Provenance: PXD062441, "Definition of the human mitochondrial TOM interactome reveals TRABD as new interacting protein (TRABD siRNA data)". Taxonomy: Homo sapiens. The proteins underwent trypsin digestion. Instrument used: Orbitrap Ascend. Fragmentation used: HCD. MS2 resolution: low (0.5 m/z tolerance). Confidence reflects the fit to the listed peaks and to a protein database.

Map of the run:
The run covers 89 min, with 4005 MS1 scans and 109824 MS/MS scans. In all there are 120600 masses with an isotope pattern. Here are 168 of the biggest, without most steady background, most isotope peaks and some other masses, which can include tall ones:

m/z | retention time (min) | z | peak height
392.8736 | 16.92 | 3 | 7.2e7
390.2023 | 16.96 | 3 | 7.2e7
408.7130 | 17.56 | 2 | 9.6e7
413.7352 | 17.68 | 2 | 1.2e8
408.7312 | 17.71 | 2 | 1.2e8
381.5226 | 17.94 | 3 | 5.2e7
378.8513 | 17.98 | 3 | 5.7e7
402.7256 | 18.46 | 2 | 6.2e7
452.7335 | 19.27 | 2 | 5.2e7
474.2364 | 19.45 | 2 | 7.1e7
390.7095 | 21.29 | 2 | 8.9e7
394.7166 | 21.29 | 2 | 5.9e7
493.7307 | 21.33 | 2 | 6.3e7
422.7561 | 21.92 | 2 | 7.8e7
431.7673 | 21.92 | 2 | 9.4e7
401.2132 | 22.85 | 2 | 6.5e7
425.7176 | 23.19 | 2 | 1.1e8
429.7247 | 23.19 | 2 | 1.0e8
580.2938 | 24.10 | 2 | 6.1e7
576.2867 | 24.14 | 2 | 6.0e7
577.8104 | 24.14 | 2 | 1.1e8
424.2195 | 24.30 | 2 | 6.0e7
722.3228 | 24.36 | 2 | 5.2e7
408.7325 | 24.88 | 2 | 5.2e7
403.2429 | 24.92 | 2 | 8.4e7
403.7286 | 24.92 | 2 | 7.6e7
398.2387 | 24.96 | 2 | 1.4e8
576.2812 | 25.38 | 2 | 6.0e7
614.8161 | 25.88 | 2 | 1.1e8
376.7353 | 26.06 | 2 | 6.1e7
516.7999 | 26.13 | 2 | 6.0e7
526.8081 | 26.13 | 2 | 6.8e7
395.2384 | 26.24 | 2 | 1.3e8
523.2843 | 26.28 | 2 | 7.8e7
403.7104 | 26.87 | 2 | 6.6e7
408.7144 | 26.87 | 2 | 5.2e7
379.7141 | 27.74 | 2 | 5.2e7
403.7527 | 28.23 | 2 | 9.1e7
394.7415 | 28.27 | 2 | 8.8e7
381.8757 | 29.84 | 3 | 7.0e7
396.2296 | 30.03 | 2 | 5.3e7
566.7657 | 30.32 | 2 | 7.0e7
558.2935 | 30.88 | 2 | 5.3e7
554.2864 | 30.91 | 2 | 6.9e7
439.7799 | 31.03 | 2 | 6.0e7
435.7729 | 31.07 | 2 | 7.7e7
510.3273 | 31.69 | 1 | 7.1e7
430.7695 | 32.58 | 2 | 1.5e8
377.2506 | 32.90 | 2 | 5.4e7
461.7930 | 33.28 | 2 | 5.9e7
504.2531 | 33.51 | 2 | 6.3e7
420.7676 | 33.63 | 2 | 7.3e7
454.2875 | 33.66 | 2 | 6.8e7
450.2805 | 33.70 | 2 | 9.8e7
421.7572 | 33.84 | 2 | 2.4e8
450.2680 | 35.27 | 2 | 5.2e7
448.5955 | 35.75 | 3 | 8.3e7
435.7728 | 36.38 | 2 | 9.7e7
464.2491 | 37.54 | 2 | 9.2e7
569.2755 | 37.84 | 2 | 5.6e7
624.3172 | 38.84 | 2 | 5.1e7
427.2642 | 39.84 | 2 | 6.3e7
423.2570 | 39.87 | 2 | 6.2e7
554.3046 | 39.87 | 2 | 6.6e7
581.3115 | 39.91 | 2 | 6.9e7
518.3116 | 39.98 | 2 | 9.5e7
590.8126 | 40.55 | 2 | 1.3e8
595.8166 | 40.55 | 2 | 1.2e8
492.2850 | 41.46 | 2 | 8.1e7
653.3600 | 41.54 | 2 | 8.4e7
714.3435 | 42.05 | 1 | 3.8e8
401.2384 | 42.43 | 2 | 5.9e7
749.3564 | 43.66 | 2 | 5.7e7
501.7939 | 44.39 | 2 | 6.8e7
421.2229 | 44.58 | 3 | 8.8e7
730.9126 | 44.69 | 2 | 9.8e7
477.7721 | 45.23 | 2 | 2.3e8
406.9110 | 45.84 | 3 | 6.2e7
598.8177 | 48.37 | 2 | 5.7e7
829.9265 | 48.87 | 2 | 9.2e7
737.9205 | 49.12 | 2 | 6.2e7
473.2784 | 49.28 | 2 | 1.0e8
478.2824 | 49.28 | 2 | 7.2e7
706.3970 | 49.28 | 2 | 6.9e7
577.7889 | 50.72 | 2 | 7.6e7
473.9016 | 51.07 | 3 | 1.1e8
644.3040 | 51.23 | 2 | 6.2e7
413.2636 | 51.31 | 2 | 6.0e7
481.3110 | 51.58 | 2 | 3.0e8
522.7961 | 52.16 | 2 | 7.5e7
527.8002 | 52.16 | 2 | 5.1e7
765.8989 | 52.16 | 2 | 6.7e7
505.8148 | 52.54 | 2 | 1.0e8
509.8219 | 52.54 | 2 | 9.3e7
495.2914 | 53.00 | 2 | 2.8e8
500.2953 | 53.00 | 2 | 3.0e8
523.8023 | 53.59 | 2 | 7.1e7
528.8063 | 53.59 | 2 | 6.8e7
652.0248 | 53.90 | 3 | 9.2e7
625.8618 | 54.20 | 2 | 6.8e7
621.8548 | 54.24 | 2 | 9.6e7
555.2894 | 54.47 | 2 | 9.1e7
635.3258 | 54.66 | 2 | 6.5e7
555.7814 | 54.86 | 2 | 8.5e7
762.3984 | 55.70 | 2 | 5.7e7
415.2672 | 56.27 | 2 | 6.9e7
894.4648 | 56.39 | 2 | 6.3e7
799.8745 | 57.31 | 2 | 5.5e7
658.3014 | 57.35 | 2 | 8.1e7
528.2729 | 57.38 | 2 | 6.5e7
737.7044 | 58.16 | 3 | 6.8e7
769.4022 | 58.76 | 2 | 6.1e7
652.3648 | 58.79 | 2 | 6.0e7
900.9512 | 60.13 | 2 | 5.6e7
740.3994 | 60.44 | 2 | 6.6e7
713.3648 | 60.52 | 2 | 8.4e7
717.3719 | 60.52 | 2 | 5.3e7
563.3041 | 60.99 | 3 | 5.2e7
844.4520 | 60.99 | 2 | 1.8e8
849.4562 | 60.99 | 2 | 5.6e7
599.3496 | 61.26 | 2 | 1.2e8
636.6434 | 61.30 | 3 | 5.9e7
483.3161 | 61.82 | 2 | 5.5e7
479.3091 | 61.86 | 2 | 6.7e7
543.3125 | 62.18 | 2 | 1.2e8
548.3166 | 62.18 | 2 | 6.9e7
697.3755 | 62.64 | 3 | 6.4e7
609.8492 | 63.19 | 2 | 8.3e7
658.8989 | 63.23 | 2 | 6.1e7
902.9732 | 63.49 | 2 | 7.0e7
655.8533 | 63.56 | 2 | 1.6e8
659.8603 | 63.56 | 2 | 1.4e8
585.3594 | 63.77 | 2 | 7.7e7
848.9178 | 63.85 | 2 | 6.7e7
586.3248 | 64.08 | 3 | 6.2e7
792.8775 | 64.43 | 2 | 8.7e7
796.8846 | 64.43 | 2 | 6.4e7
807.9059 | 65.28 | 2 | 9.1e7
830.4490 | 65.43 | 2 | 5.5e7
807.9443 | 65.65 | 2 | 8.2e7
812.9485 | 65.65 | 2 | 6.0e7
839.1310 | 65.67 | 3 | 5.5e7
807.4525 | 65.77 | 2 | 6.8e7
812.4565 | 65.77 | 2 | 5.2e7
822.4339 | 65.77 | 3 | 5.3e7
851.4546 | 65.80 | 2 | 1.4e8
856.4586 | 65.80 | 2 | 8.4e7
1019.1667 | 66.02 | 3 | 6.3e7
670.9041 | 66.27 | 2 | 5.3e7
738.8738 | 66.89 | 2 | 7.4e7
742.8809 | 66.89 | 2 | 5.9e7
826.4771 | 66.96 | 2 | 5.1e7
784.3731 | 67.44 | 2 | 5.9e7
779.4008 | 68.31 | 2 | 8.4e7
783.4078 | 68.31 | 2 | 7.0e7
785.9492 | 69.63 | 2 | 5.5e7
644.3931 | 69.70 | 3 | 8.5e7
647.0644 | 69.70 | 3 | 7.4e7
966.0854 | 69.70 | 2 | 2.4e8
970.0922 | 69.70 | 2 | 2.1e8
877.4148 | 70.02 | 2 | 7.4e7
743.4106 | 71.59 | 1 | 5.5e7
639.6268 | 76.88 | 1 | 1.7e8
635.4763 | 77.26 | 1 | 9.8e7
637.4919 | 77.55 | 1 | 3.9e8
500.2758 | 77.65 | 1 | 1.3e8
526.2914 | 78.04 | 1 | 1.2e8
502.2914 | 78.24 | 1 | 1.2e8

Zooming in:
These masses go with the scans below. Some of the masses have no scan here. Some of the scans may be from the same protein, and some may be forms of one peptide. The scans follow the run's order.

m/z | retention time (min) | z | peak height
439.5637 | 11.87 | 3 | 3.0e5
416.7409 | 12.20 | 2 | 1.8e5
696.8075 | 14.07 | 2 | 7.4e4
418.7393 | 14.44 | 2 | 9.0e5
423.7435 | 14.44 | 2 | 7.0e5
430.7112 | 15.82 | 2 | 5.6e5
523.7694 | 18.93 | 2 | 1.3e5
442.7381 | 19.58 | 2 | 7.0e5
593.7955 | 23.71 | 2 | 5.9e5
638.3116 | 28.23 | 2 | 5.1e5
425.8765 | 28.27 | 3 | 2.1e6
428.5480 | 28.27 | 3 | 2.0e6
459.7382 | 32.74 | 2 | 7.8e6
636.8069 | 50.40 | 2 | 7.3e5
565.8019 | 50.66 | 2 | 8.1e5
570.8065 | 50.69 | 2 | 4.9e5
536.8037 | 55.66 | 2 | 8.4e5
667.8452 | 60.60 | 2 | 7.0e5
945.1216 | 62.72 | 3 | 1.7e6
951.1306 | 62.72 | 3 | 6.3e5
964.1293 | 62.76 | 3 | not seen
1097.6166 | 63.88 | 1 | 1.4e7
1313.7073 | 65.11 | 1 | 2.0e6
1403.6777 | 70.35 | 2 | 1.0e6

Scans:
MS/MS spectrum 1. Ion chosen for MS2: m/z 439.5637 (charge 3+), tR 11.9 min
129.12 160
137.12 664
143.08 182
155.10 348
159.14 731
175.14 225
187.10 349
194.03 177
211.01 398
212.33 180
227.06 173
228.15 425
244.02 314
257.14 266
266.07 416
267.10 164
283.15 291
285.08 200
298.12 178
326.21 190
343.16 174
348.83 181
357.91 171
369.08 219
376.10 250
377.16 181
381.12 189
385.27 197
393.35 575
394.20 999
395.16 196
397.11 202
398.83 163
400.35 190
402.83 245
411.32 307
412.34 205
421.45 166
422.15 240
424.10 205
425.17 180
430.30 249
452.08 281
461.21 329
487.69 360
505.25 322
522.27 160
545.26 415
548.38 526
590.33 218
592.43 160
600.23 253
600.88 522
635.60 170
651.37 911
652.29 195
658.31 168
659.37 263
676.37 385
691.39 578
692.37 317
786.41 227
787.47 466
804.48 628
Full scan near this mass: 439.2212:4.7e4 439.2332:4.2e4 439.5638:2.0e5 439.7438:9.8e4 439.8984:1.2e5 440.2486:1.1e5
Proposed sequence: VQDAVQQHQQK[Label:13C(6)15N(2)]
Conf.: confident, 99%
Source protein: ATPase family AAA domain-containing protein 3A (ATAD3A, Q9NVI7)
What each peak is: y1-H2O = 137.12 | y1 = 155.10 | b2 = 228.15 | b5^2 = 257.14 | y2 = 283.15 | b3 = 343.16 | b7^2 = 385.27 | y6^2 = 402.83 | y3 = 411.32 | y8^2 = 487.69 | y9^2 = 545.26 | y4 = 548.38 | y5-NH3 = 659.37 | y5 = 676.37 | y6 = 804.48

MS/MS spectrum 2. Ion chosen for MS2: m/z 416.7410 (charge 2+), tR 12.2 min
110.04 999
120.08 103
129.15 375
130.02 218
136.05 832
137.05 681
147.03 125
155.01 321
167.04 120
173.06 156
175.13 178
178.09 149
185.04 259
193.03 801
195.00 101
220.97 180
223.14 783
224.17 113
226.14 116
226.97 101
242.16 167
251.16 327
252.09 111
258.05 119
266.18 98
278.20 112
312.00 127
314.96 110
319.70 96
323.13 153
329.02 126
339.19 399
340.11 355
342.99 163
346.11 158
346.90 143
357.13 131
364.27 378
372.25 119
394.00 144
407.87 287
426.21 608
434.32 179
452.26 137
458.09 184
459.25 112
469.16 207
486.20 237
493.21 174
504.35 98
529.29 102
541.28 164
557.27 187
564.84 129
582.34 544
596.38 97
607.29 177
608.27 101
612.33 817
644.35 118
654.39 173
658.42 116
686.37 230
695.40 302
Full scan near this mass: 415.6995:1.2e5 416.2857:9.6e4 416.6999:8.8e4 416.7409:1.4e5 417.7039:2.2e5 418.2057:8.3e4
Proposed sequence: HIIENAK[Label:13C(6)15N(2)]
Conf.: confident, 98%
Source protein: SWI/SNF-related matrix-associated actin-dependent regulator of chromatin subfamily A member 4 (SMARCA4, P51532) (or a close relative)
What each peak is: y1 = 155.01 | a2 = 223.14 | y2 = 226.14 | b2 = 251.16 | b3-H2O = 346.11 | b3 = 364.27 | precursor-H2O^2 = 407.87 | y4 = 469.16 | b4 = 493.21 | y5 = 582.34 | b5 = 607.29 | y6 = 695.40

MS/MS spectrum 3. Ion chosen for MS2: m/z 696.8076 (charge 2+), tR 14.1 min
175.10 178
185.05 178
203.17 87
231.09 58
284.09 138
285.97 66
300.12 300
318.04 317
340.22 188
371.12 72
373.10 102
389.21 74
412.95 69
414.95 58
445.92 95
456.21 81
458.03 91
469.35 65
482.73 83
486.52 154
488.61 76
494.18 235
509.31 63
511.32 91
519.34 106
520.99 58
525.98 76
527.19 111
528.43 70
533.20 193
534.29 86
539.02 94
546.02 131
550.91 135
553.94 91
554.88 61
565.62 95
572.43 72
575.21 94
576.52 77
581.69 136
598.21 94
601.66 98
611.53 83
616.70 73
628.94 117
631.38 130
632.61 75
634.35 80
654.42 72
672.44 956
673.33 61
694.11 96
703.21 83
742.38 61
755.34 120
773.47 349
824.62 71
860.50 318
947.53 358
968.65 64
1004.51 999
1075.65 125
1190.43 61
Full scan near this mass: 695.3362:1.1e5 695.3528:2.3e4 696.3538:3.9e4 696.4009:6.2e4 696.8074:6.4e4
Proposed sequence: DSDAGSSTPTTSTR[Label:13C(6)15N(4)]
Conf.: confident, 99%
Source protein: SWI/SNF-related matrix-associated actin-dependent regulator of chromatin subfamily A member 4 (SMARCA4, P51532)
What each peak is: a2 = 175.10 | b2-H2O = 185.05 | b2 = 203.17 | b3-H2O = 300.12 | b3 = 318.04 | b4-H2O = 371.12 | y3 = 373.10 | b4 = 389.21 | y4-H2O = 456.21 | b6 = 533.20 | b6 13C = 534.29 | y5 = 575.21 | y6-H2O = 654.42 | y6 = 672.44 | y6 13C = 673.33 | b8-H2O = 703.21 | y7 = 773.47 | y8 = 860.50 | y9 = 947.53 | y10 = 1004.51 | y11 = 1075.65 | b13-H2O = 1190.43

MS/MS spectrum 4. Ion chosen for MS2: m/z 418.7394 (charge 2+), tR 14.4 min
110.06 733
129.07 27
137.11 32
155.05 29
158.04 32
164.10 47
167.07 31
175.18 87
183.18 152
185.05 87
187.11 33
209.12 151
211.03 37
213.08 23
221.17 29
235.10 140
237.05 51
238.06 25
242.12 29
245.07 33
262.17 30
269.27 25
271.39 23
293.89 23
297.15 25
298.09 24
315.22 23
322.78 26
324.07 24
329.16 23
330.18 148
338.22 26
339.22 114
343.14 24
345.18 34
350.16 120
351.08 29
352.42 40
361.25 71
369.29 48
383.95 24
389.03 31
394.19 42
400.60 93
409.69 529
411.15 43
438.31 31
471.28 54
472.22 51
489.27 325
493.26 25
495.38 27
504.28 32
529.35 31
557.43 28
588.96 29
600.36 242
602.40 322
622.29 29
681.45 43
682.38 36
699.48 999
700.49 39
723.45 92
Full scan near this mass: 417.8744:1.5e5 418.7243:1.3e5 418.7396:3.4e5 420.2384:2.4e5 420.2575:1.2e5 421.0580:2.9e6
Proposed sequence: HPIQVSR
Conf.: confident, 99%
Source protein: ATPase family AAA domain-containing protein 3A (ATAD3A, Q9NVI7) (or a close relative)
What each peak is: y1 = 175.18 | b2 = 235.10 | y2 = 262.17 | b3-H2O = 330.18 | y6^2 = 350.16 | y3 = 361.25 | precursor-H2O^2 = 409.69 | y4-H2O = 471.28 | y4 = 489.27 | b5-H2O = 557.43 | y5 = 602.40 | y6-H2O = 681.45 | y6 = 699.48 | y6 13C = 700.49

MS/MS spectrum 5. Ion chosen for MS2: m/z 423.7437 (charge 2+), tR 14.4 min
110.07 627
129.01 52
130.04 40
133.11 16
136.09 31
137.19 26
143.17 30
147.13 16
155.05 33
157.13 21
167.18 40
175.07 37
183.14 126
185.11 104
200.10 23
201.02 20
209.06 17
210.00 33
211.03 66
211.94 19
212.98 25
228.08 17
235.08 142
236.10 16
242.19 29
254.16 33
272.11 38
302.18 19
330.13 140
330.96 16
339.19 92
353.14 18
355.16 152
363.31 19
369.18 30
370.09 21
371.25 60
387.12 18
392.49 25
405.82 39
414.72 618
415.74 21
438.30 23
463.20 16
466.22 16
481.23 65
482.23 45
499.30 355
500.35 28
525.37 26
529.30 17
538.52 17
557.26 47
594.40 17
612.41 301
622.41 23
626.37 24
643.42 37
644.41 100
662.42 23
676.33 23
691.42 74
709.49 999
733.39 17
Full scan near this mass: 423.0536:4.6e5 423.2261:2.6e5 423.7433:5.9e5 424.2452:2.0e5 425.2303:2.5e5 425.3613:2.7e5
Compared with scan 4, this peptide measures about 10.01 Da heavier. The peaks in common include scan 4's b2. Shifted by that mass: scan 4's y1 to 185.11, y2 to 272.11, y3 to 371.25, y4 to 499.30, y5 to 612.41.
Proposed sequence: HPIQVSR[Label:13C(6)15N(4)]
Conf.: confident, 99%
Source protein: ATPase family AAA domain-containing protein 3A (ATAD3A, Q9NVI7) (or a close relative)
What each peak is: y1-H2O = 167.18 | y1 = 185.11 | b2 = 235.08 | y2-H2O = 254.16 | y2 = 272.11 | b3-H2O = 330.13 | y6^2 = 355.16 | y3 = 371.25 | precursor-H2O^2 = 414.72 | y4-H2O = 481.23 | y4 = 499.30 | y4 13C = 500.35 | b5-H2O = 557.26 | y5 = 612.41 | b6-H2O = 644.41 | b6 = 662.42 | y6-H2O = 691.42 | y6 = 709.49

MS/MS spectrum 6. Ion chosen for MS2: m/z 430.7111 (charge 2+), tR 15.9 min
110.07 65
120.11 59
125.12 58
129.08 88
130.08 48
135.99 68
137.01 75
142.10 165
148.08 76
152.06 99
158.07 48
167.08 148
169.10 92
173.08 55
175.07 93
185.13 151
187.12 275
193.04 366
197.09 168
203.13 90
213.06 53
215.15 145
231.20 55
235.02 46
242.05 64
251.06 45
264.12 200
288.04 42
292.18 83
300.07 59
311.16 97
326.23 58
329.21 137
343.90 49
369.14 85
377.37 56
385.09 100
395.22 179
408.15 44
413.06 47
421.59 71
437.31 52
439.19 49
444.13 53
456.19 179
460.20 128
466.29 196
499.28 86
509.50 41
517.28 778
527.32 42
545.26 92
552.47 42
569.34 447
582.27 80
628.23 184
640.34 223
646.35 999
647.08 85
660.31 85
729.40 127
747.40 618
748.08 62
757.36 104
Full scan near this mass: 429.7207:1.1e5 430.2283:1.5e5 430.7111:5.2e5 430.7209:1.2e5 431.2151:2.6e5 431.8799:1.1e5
Proposed sequence: LTEGMSGR[Label:13C(6)15N(4)]
Conf.: confident, 99%
Source protein: ATPase family AAA domain-containing protein 3A (ATAD3A, Q9NVI7) (or a close relative)
What each peak is: y1-H2O = 167.08 | y1 = 185.13 | a2 = 187.12 | b2-H2O = 197.09 | b2 = 215.15 | y2 = 242.05 | y3-H2O = 311.16 | b3-H2O = 326.23 | y3 = 329.21 | y4 = 460.20 | y5-H2O = 499.28 | y5 = 517.28 | y6 = 646.35 | y7-H2O = 729.40 | y7 = 747.40

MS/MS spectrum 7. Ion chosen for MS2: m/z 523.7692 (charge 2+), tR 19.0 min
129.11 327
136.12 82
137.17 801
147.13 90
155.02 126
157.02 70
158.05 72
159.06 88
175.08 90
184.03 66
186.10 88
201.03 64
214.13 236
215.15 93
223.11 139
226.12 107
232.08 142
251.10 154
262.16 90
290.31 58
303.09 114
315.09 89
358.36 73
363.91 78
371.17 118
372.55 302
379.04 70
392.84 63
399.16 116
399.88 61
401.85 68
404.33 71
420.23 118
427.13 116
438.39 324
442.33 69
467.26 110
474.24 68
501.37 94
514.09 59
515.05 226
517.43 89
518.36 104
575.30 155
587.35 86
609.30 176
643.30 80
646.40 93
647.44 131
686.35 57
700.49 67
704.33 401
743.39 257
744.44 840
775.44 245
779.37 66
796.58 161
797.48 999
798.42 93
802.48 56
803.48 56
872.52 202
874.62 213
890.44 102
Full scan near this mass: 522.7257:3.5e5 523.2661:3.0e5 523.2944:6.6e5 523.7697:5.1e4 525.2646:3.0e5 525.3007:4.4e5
Proposed sequence: NAERTATAGR
Conf.: confident, 99%
Source protein: Integrator complex subunit 10 (INTS10, Q9NVR2)
What each peak is: y1-H2O = 157.02 | y1 = 175.08 | b2 = 186.10 | y2-H2O = 214.13 | y2 = 232.08 | y3 = 303.09 | b3 = 315.09 | y4 = 404.33 | precursor-H2O^2 = 515.05 | b6 = 643.30 | b7 = 744.44 | b8-H2O = 797.48 | b9 = 872.52

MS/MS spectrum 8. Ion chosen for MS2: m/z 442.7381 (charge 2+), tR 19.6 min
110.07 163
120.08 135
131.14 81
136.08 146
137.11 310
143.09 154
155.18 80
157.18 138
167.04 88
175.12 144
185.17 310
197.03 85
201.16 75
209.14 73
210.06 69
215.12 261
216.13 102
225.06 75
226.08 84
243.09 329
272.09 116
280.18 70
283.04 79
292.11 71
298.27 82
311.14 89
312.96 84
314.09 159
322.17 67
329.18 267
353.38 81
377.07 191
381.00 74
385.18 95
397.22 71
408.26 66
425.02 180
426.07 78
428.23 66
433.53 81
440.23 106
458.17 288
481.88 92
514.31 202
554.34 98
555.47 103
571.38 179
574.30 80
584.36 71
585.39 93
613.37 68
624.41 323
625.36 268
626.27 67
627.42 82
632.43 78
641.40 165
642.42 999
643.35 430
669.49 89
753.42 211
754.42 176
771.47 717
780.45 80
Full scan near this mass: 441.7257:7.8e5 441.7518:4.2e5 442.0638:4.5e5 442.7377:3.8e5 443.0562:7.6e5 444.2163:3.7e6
Proposed sequence: IEAIEGSR[Label:13C(6)15N(4)]
Conf.: confident, 99%
Source protein: Ubiquitin carboxyl-terminal hydrolase 11 (USP11, P51784)
What each peak is: y1-H2O = 167.04 | y1 = 185.17 | a2 = 215.12 | b2-H2O = 225.06 | b2 = 243.09 | y2 = 272.09 | y3-H2O = 311.14 | b3 = 314.09 | y3 = 329.18 | y4-H2O = 440.23 | y4 = 458.17 | y5-NH3 = 554.34 | y5 = 571.38 | b6 = 613.37 | y6 = 642.42 | y6 13C = 643.35 | y7-H2O = 753.42 | y7 = 771.47

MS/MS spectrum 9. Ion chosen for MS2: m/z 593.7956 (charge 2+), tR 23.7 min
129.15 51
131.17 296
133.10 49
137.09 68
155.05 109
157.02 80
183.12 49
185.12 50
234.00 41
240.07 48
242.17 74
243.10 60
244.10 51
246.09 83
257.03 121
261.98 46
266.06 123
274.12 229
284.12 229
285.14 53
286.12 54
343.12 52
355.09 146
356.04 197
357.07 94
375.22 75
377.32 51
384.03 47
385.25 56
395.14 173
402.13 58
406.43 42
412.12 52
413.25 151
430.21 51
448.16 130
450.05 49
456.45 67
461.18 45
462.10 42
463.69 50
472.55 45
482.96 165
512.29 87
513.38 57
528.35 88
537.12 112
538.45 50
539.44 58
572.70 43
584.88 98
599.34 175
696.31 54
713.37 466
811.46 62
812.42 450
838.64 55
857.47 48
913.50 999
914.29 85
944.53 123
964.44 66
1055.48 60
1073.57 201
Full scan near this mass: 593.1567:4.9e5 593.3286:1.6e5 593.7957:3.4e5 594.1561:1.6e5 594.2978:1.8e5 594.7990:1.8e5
Proposed sequence: LC[Carbamidomethyl]TVNSVEEK[Label:13C(6)15N(2)]
Conf.: confident, 99%
Source protein: SWI/SNF-related matrix-associated actin-dependent regulator of chromatin subfamily A member 4 (SMARCA4, P51532) (or a close relative)
What each peak is: y1-H2O = 137.09 | y1 = 155.05 | a2 = 246.09 | b2 = 274.12 | y2 = 284.12 | b3 = 375.22 | y3-H2O = 395.14 | y3 = 413.25 | y4 = 512.29 | y9-H2O^2 = 528.35 | y9^2 = 537.12 | precursor-H2O^2 = 584.88 | y5 = 599.34 | y6-NH3 = 696.31 | y6 = 713.37 | y7 = 812.42 | y8 = 913.50 | y9-H2O = 1055.48 | y9 = 1073.57

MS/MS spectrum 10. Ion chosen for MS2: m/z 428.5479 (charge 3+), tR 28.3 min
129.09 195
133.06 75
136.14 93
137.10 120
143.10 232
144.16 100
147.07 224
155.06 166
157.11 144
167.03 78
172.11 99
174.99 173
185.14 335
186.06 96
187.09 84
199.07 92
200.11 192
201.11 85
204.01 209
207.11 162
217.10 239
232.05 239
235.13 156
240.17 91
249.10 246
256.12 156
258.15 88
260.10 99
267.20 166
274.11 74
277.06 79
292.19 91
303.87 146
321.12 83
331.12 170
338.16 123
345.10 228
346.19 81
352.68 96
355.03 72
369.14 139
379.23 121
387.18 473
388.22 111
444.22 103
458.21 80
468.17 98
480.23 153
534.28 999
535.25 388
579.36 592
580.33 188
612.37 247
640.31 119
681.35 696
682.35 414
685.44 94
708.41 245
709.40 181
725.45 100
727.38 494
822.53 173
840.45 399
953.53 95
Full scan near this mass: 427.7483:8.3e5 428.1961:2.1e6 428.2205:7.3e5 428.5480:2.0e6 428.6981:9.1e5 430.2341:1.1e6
Proposed sequence: VC[Carbamidomethyl]ALLSC[Carbamidomethyl]TSHK[Label:13C(6)15N(2)]
Conf.: confident, 99%
Source protein: Aldo-keto reductase family 1 member B1 (AKR1B1, P15121)
What each peak is: y1-H2O = 137.10 | y1 = 155.06 | a2 = 232.05 | b2 = 260.10 | y2-H2O = 274.11 | y2 = 292.19 | b3 = 331.12 | y6-H2O^2 = 355.03 | y3 = 379.23 | b4 = 444.22 | y4 = 480.23 | y5 = 640.31 | y6 = 727.38 | y7 = 840.45 | y8 = 953.53

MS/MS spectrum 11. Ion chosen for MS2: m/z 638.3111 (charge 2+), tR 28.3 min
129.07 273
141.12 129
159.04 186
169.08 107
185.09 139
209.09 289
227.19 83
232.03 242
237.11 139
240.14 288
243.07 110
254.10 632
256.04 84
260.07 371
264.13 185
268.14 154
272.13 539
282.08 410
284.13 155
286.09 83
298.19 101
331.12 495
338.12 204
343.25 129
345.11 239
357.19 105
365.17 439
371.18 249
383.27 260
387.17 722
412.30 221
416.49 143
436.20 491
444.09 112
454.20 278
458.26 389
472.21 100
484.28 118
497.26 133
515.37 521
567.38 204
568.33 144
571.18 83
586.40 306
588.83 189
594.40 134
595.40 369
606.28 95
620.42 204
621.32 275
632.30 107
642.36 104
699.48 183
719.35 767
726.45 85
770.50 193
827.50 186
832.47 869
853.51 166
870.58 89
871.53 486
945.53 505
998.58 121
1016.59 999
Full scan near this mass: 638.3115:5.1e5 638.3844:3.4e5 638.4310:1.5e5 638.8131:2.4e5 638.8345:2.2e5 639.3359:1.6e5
Compared with scan 10, this peptide measures about 8.01 Da lighter. Recurring here: that scan's b2 and b3. Moved by the same mass: scan 10's y2 to 284.13, y3 to 371.18, y4 to 472.21, y5 to 632.30, y6 to 719.35.
Proposed sequence: VC[Carbamidomethyl]ALLSC[Carbamidomethyl]TSHK
Conf.: confident, 99%
Source protein: Aldo-keto reductase family 1 member B1 (AKR1B1, P15121)
What each peak is: y1-H2O = 129.07 | b2 = 260.07 | y2 = 284.13 | b3 = 331.12 | y3 = 371.18 | y4 = 472.21 | y10^2 = 588.83 | y5 = 632.30 | y6 = 719.35 | y7 = 832.47 | y8 = 945.53 | y9-H2O = 998.58 | y9 = 1016.59

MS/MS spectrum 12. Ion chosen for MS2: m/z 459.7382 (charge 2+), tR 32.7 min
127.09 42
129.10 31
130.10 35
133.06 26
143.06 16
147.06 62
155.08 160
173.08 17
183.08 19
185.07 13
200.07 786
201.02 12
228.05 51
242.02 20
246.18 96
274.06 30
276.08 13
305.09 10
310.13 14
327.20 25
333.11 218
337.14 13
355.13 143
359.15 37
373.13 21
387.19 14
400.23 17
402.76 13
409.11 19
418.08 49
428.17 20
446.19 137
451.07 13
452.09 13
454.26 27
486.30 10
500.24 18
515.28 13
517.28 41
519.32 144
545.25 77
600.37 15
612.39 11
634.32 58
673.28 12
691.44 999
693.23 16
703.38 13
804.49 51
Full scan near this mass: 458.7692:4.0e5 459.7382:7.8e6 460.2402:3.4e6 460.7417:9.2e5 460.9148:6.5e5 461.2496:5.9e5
Proposed sequence: no confident match

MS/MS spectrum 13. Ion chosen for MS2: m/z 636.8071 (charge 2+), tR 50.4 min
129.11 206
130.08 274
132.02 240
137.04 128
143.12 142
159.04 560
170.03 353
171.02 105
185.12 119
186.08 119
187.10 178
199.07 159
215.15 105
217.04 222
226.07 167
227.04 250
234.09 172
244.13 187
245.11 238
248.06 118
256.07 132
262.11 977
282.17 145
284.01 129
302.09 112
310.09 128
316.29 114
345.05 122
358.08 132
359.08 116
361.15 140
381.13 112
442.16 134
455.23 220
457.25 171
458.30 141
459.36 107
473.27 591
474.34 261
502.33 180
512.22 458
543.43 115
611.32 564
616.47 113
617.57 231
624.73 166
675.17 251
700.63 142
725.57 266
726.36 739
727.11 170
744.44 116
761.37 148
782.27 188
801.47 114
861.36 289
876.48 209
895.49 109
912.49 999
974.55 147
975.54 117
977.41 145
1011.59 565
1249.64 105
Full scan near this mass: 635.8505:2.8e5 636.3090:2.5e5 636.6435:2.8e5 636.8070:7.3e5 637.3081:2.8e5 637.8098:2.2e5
Proposed sequence: FNVWDVGGQDK[Label:13C(6)15N(2)]
Conf.: confident, 99%
Source protein: ADP-ribosylation factor 6 (ARF6, P62330)
What each peak is: y1-H2O = 137.04 | Imm-W = 159.04 | a2 = 234.09 | b2-H2O = 244.13 | b2-NH3 = 245.11 | b2 = 262.11 | b3 = 361.15 | y4 = 455.23 | y5 = 512.22 | y6 = 611.32 | y7 = 726.36 | b6 = 761.37 | y8 = 912.49 | y9 = 1011.59

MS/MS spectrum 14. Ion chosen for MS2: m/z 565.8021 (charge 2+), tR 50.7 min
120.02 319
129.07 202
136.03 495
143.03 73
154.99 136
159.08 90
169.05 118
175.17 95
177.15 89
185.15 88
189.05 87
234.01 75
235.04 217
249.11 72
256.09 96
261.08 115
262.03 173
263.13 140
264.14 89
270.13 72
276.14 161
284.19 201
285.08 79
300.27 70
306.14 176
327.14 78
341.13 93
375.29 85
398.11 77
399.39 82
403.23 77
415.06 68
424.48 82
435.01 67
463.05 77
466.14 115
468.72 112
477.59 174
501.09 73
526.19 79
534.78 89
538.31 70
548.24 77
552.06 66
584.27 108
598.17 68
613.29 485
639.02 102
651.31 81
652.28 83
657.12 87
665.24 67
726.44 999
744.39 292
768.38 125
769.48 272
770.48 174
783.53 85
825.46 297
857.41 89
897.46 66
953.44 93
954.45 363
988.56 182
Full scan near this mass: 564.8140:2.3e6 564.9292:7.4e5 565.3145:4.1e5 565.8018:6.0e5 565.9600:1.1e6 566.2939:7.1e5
Proposed sequence: AAYVLFYQR
Conf.: confident, 99%
Source protein: Ubiquitin carboxyl-terminal hydrolase 11 (USP11, P51784) (or a close relative)
What each peak is: Imm-F = 120.02 | Imm-Y = 136.03 | b2 = 143.03 | y1 = 175.17 | b3 = 306.14 | y3 = 466.14 | y4 = 613.29 | b6 = 665.24 | y5 = 726.44 | y6 = 825.46 | y7 = 988.56

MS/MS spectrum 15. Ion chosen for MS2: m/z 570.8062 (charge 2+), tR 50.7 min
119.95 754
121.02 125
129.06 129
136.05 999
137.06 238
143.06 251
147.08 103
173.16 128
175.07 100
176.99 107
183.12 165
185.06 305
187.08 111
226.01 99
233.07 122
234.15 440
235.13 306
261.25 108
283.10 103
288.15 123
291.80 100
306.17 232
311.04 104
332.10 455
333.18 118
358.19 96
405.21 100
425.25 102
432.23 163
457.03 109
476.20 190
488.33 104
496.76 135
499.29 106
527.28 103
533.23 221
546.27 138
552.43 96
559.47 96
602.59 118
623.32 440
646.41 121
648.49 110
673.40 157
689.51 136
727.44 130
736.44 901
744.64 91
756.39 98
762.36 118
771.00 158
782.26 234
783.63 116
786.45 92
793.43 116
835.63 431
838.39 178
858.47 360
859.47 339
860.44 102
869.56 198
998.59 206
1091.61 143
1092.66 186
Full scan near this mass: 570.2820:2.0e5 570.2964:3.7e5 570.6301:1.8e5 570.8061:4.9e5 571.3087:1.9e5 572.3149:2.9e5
Compared with scan 14, this peptide measures about 10.01 Da heavier. Shared peaks include scan 14's b2 and b3. Moved by the same mass: that scan's y1 to 185.06, y3 to 476.20, y4 to 623.32, y5 to 736.44, y6 to 835.63.
Proposed sequence: AAYVLFYQR[Label:13C(6)15N(4)]
Conf.: confident, 99%
Source protein: Ubiquitin carboxyl-terminal hydrolase 11 (USP11, P51784) (or a close relative)
What each peak is: Imm-F = 119.95 | Imm-Y = 136.05 | b2 = 143.06 | y1 = 185.06 | b3-H2O = 288.15 | b3 = 306.17 | b4 = 405.21 | y3 = 476.20 | y4 = 623.32 | y5 = 736.44 | y6 = 835.63 | y7 = 998.59

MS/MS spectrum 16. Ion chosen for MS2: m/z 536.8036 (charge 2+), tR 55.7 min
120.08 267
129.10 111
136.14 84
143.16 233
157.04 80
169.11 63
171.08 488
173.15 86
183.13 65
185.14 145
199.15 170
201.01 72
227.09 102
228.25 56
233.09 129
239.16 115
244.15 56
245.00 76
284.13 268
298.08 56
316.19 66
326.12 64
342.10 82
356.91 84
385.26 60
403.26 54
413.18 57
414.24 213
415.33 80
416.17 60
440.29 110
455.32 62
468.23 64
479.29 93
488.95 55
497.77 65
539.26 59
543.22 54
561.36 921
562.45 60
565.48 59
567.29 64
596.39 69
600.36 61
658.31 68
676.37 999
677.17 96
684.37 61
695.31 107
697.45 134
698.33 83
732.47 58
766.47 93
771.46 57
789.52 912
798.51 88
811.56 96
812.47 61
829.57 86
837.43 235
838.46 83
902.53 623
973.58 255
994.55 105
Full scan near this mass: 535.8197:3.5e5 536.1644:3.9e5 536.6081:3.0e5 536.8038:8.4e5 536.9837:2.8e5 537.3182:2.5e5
Proposed sequence: VALLDFGATR[Label:13C(6)15N(4)]
Conf.: confident, 99%
Source protein: Atypical kinase COQ8A, mitochondrial (COQ8A, Q8NI60)
What each peak is: Imm-F = 120.08 | a2 = 143.16 | b2 = 171.08 | y1 = 185.14 | b3 = 284.13 | y4 = 414.24 | y4 13C = 415.33 | y5-H2O = 543.22 | y5 = 561.36 | y5 13C = 562.45 | y6-H2O = 658.31 | y6 = 676.37 | y6 13C = 677.17 | y7-H2O = 771.46 | y7 = 789.52 | y8 = 902.53 | y9 = 973.58

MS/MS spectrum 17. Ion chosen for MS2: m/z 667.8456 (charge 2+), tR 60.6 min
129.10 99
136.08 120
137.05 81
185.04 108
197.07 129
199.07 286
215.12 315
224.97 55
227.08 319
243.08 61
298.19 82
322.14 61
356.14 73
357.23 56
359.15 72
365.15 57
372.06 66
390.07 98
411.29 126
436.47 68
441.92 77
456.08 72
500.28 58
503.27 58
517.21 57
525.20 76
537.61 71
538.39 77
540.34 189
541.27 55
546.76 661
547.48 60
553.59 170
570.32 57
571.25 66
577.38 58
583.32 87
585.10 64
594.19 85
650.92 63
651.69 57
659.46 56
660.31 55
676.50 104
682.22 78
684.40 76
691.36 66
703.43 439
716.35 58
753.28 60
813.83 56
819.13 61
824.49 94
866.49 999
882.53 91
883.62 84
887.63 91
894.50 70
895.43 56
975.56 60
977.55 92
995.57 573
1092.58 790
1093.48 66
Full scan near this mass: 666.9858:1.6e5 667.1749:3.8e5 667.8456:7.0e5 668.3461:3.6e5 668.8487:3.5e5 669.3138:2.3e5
Proposed sequence: ELPEYYELIR[Label:13C(6)15N(4)]
Conf.: confident, 99%
Source protein: SWI/SNF-related matrix-associated actin-dependent regulator of chromatin subfamily A member 4 (SMARCA4, P51532) (or a close relative)
What each peak is: Imm-Y = 136.08 | y1 = 185.04 | a2 = 215.12 | b2 = 243.08 | y2 = 298.19 | b3-H2O = 322.14 | y3 = 411.29 | y4 = 540.34 | y4 13C = 541.27 | y8^2 = 546.76 | y5 = 703.43 | y6 = 866.49 | y7-H2O = 977.55 | y7 = 995.57 | y8 = 1092.58 | y8 13C = 1093.48

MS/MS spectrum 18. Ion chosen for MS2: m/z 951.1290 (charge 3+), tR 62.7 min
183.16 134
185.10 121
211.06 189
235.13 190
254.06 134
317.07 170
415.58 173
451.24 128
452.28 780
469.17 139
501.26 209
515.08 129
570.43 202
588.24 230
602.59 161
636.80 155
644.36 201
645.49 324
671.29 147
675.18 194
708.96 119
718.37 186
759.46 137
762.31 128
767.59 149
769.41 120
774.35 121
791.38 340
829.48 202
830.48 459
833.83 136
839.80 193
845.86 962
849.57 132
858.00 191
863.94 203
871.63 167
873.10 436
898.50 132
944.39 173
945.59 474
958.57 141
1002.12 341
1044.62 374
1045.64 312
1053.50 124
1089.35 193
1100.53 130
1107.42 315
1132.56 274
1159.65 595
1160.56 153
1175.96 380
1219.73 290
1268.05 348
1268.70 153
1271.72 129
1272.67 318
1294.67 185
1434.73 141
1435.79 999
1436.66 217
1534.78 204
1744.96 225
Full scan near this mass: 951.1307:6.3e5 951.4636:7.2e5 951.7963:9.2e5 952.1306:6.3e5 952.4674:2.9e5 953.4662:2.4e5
Proposed sequence: GSGDPSSSSSSGNPLVYLDVDANGK[Label:13C(6)15N(2)]PLGR[Label:13C(6)15N(4)]
Conf.: confident, 99%
Source protein: Peptidyl-prolyl cis-trans isomerase F, mitochondrial (PPIF, P30405)
What each peak is: y1 = 185.10 | b4 = 317.07 | y4 = 452.28 | b6 = 501.26 | y5-H2O = 570.43 | b7 = 588.24 | y12^2 = 636.80 | y6 = 645.49 | b8 = 675.18 | b16^2 = 708.96 | y13^2 = 718.37 | y7 = 759.46 | b9 = 762.31 | y8 = 830.48 | y25^3 = 845.86 | y16^2 = 873.10 | y9 = 945.59 | y18^2 = 958.57 | y19^2 = 1002.12 | y10 = 1044.62 | y21^2 or b13-H2O = 1089.35 | b13 = 1107.42 | y22^2 or b24^2 = 1132.56 | y11 = 1159.65 | y11 13C = 1160.56 | y23^2 = 1175.96 | y24^2 = 1219.73 | y25^2 = 1268.05 | y12 = 1272.67 | y13 = 1435.79 | y13 13C = 1436.66 | y14 = 1534.78 | y16 = 1744.96

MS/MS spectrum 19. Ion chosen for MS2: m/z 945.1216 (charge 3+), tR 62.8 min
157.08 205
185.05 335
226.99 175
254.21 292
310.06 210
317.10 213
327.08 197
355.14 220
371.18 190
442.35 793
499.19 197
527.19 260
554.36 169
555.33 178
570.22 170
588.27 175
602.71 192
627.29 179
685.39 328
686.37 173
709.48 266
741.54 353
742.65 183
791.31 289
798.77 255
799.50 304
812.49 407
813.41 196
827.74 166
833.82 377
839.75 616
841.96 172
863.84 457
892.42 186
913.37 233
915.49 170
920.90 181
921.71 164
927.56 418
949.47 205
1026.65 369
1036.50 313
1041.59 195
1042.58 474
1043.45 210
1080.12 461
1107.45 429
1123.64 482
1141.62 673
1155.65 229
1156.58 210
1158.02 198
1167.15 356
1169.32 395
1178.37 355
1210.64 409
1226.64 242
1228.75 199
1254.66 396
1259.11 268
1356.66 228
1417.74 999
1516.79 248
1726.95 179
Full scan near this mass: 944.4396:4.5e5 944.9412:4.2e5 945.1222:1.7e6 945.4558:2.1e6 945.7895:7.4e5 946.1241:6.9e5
Relative to scan 18, the neutral mass is about 18.02 Da lighter. Recurring here: that scan's b4, b7 and b13. Shifted by that mass: scan 18's y6 to 627.29, y7 to 741.54, y8 to 812.49, y9 to 927.56, y10 to 1026.65.
Proposed sequence: GSGDPSSSSSSGNPLVYLDVDANGKPLGR
Conf.: confident, 99%
Source protein: Peptidyl-prolyl cis-trans isomerase F, mitochondrial (PPIF, P30405)
What each peak is: y1-H2O = 157.08 | b4 = 317.10 | y7^2 = 371.18 | y4 = 442.35 | b13^2 = 554.36 | b7-H2O = 570.22 | b7 = 588.27 | b14^2 = 602.71 | y6 = 627.29 | y7 = 741.54 | y7 13C = 742.65 | y8 = 812.49 | y8 13C = 813.41 | y25^3 = 839.75 | y16^2 = 863.84 | y17^2 = 920.90 | y9 = 927.56 | y18^2 = 949.47 | y10 = 1026.65 | y20^2 = 1036.50 | y21^2 = 1080.12 | b13 = 1107.45 | y11 = 1141.62 | y23^2 = 1167.15 | y24^2 = 1210.64 | y12 = 1254.66 | y25^2 = 1259.11 | y13 = 1417.74 | y14 = 1516.79 | y16 = 1726.95

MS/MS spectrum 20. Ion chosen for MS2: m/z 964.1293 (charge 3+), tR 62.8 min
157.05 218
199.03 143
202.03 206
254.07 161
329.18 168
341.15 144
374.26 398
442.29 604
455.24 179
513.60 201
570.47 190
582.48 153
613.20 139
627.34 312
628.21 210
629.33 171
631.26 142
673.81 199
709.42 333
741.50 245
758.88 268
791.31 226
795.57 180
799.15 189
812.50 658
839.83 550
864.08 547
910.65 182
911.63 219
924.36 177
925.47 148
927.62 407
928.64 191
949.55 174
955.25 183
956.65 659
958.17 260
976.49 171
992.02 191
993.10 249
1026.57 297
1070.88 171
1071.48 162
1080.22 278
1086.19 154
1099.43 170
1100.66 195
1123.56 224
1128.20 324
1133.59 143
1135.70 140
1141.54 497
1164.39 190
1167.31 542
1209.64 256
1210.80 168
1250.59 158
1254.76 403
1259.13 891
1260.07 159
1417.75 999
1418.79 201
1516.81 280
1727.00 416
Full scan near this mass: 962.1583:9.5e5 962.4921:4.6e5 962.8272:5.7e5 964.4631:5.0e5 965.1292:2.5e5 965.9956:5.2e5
Against scan 19, the neutral mass is about 57.02 Da heavier. The peaks in common include that scan's y14, y16, y16^2, y18^2, y21^2, y23^2, y25^2 and y25^3. Shifted by that mass, divided by the ion's charge: that scan's b4 to 374.26, b13 to 1164.39, b14^2 to 631.26.
Proposed sequence: [Carbamidomethyl]-GSGDPSSSSSSGNPLVYLDVDANGKPLGR
Conf.: tentative, 60%
Competing matches: GSGD[Carbamidomethyl]PSSSSSSGNPLVYLDVDANGKPLGR (doubtful, 15%)
Too few site-determining ions to place the modification firmly.
Source protein: Peptidyl-prolyl cis-trans isomerase F, mitochondrial (PPIF, P30405), if the peptide is right
What each peak is (best match): y1-H2O = 157.05 | b2 = 202.03 | b4 = 374.26 | y4 = 442.29 | y5 = 570.47 | y6 = 627.34 | b14^2 = 631.26 | y13^2 = 709.42 | y7 = 741.50 | y14^2 = 758.88 | a9 = 791.31 | y8 = 812.50 | y25^3 = 839.83 | y16^2 = 864.08 | y9 = 927.62 | y9 13C = 928.64 | y18^2 = 949.55 | precursor-H2O^3 = 958.17 | y19^2 = 993.10 | y10 = 1026.57 | y21^2 = 1080.22 | y11 = 1141.54 | b13 = 1164.39 | y23^2 = 1167.31 | y12 = 1254.76 | y25^2 = 1259.13 | y13 = 1417.75 | y13 13C = 1418.79 | y14 = 1516.81 | y16 = 1727.00

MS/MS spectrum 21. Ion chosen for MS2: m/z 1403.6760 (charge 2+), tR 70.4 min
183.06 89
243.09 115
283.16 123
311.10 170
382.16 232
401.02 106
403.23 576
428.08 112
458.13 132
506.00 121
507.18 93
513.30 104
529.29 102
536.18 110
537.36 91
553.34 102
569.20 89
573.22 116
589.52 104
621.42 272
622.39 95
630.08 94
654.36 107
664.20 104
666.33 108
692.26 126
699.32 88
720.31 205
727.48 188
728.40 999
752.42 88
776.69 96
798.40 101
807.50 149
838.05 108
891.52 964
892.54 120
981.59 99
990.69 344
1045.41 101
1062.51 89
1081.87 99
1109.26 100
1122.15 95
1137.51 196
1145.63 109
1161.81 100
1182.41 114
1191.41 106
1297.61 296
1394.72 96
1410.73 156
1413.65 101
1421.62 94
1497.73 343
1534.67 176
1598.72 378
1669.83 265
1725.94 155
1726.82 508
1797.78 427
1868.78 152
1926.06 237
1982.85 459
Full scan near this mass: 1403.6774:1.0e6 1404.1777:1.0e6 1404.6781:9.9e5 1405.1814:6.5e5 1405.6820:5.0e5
Proposed sequence: YFAGNLASGGAAGATSLC[Carbamidomethyl]FVYPLDFAR[Label:13C(6)15N(4)]
Conf.: confident, 99%
Source protein: ADP/ATP translocase 2 (SLC25A5, P05141) (or a close relative)
What each peak is: a2 = 283.16 | b2 = 311.10 | b3 = 382.16 | y3 = 403.23 | b5-NH3 = 536.18 | b5 = 553.34 | b6 = 666.33 | b7-NH3 = 720.31 | y6 = 728.40 | b8-NH3 = 807.50 | y7 = 891.52 | y7 13C = 892.54 | y8 = 990.69 | b12-H2O = 1062.51 | b13 or y9 = 1137.51 | y10 = 1297.61 | precursor-H2O^2 = 1394.72 | y11 = 1410.73 | y12 = 1497.73 | y13 = 1598.72 | y14 = 1669.83 | y15 = 1726.82 | y16 = 1797.78 | y17 = 1868.78 | y18 = 1926.06 | y19 = 1982.85

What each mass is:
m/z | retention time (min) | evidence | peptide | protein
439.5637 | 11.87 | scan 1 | VQDAVQQHQQK[Label:13C(6)15N(2)] | ATAD3A
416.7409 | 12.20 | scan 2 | HIIENAK[Label:13C(6)15N(2)] | SMARCA4 (or a close relative)
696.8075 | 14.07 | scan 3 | DSDAGSSTPTTSTR[Label:13C(6)15N(4)] | SMARCA4
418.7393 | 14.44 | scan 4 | HPIQVSR | ATAD3A (or a close relative)
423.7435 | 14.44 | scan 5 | HPIQVSR[Label:13C(6)15N(4)] | ATAD3A (or a close relative)
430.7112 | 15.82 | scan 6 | LTEGMSGR[Label:13C(6)15N(4)] | ATAD3A (or a close relative)
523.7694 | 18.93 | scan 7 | NAERTATAGR | INTS10
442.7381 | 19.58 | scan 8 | IEAIEGSR[Label:13C(6)15N(4)] | USP11
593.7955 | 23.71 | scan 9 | LC[Carbamidomethyl]TVNSVEEK[Label:13C(6)15N(2)] | SMARCA4 (or a close relative)
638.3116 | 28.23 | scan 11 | VC[Carbamidomethyl]ALLSC[Carbamidomethyl]TSHK | AKR1B1
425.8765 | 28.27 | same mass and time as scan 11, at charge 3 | VC[Carbamidomethyl]ALLSC[Carbamidomethyl]TSHK | AKR1B1
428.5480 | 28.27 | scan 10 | VC[Carbamidomethyl]ALLSC[Carbamidomethyl]TSHK[Label:13C(6)15N(2)] | AKR1B1
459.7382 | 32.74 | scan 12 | unassigned | -
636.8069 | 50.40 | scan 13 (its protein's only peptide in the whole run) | FNVWDVGGQDK[Label:13C(6)15N(2)] | ARF6 (rests on one peptide)
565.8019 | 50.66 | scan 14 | AAYVLFYQR | USP11 (or a close relative)
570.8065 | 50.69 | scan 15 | AAYVLFYQR[Label:13C(6)15N(4)] | USP11 (or a close relative)
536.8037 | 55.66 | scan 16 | VALLDFGATR[Label:13C(6)15N(4)] | COQ8A
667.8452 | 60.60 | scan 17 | ELPEYYELIR[Label:13C(6)15N(4)] | SMARCA4 (or a close relative)
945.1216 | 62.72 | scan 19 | GSGDPSSSSSSGNPLVYLDVDANGKPLGR | PPIF
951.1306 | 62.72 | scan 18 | GSGDPSSSSSSGNPLVYLDVDANGK[Label:13C(6)15N(2)]PLGR[Label:13C(6)15N(4)] | PPIF
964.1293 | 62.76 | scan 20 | [Carbamidomethyl]-GSGDPSSSSSSGNPLVYLDVDANGKPLGR (uncertain) | PPIF, if the peptide is right
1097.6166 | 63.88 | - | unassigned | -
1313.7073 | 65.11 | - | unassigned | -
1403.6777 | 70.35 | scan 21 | YFAGNLASGGAAGATSLC[Carbamidomethyl]FVYPLDFAR[Label:13C(6)15N(4)] | SLC25A5 (or a close relative)

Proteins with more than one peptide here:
- Scans 1, 4, 5 and 6: 3 peptides of ATPase family AAA domain-containing protein 3A (ATAD3A, Q9NVI7). These scans cover residues 299-305, 521-528 and 558-568 of its 586 residues. 2 of the peptides could also come from a close relative.
- Scans 2, 3, 9 and 17: 4 peptides of SWI/SNF-related matrix-associated actin-dependent regulator of chromatin subfamily A member 4 (SMARCA4, P51532). These scans cover residues 705-711, 1204-1213, 1416-1429 and 1493-1502 of its 1647 residues. 3 of the peptides could also come from a close relative.
- Scans 8, 14 and 15: 2 peptides of Ubiquitin carboxyl-terminal hydrolase 11 (USP11, P51784). These scans cover residues 578-585 and 921-929 of its 963 residues. 1 of the peptides could also come from a close relative.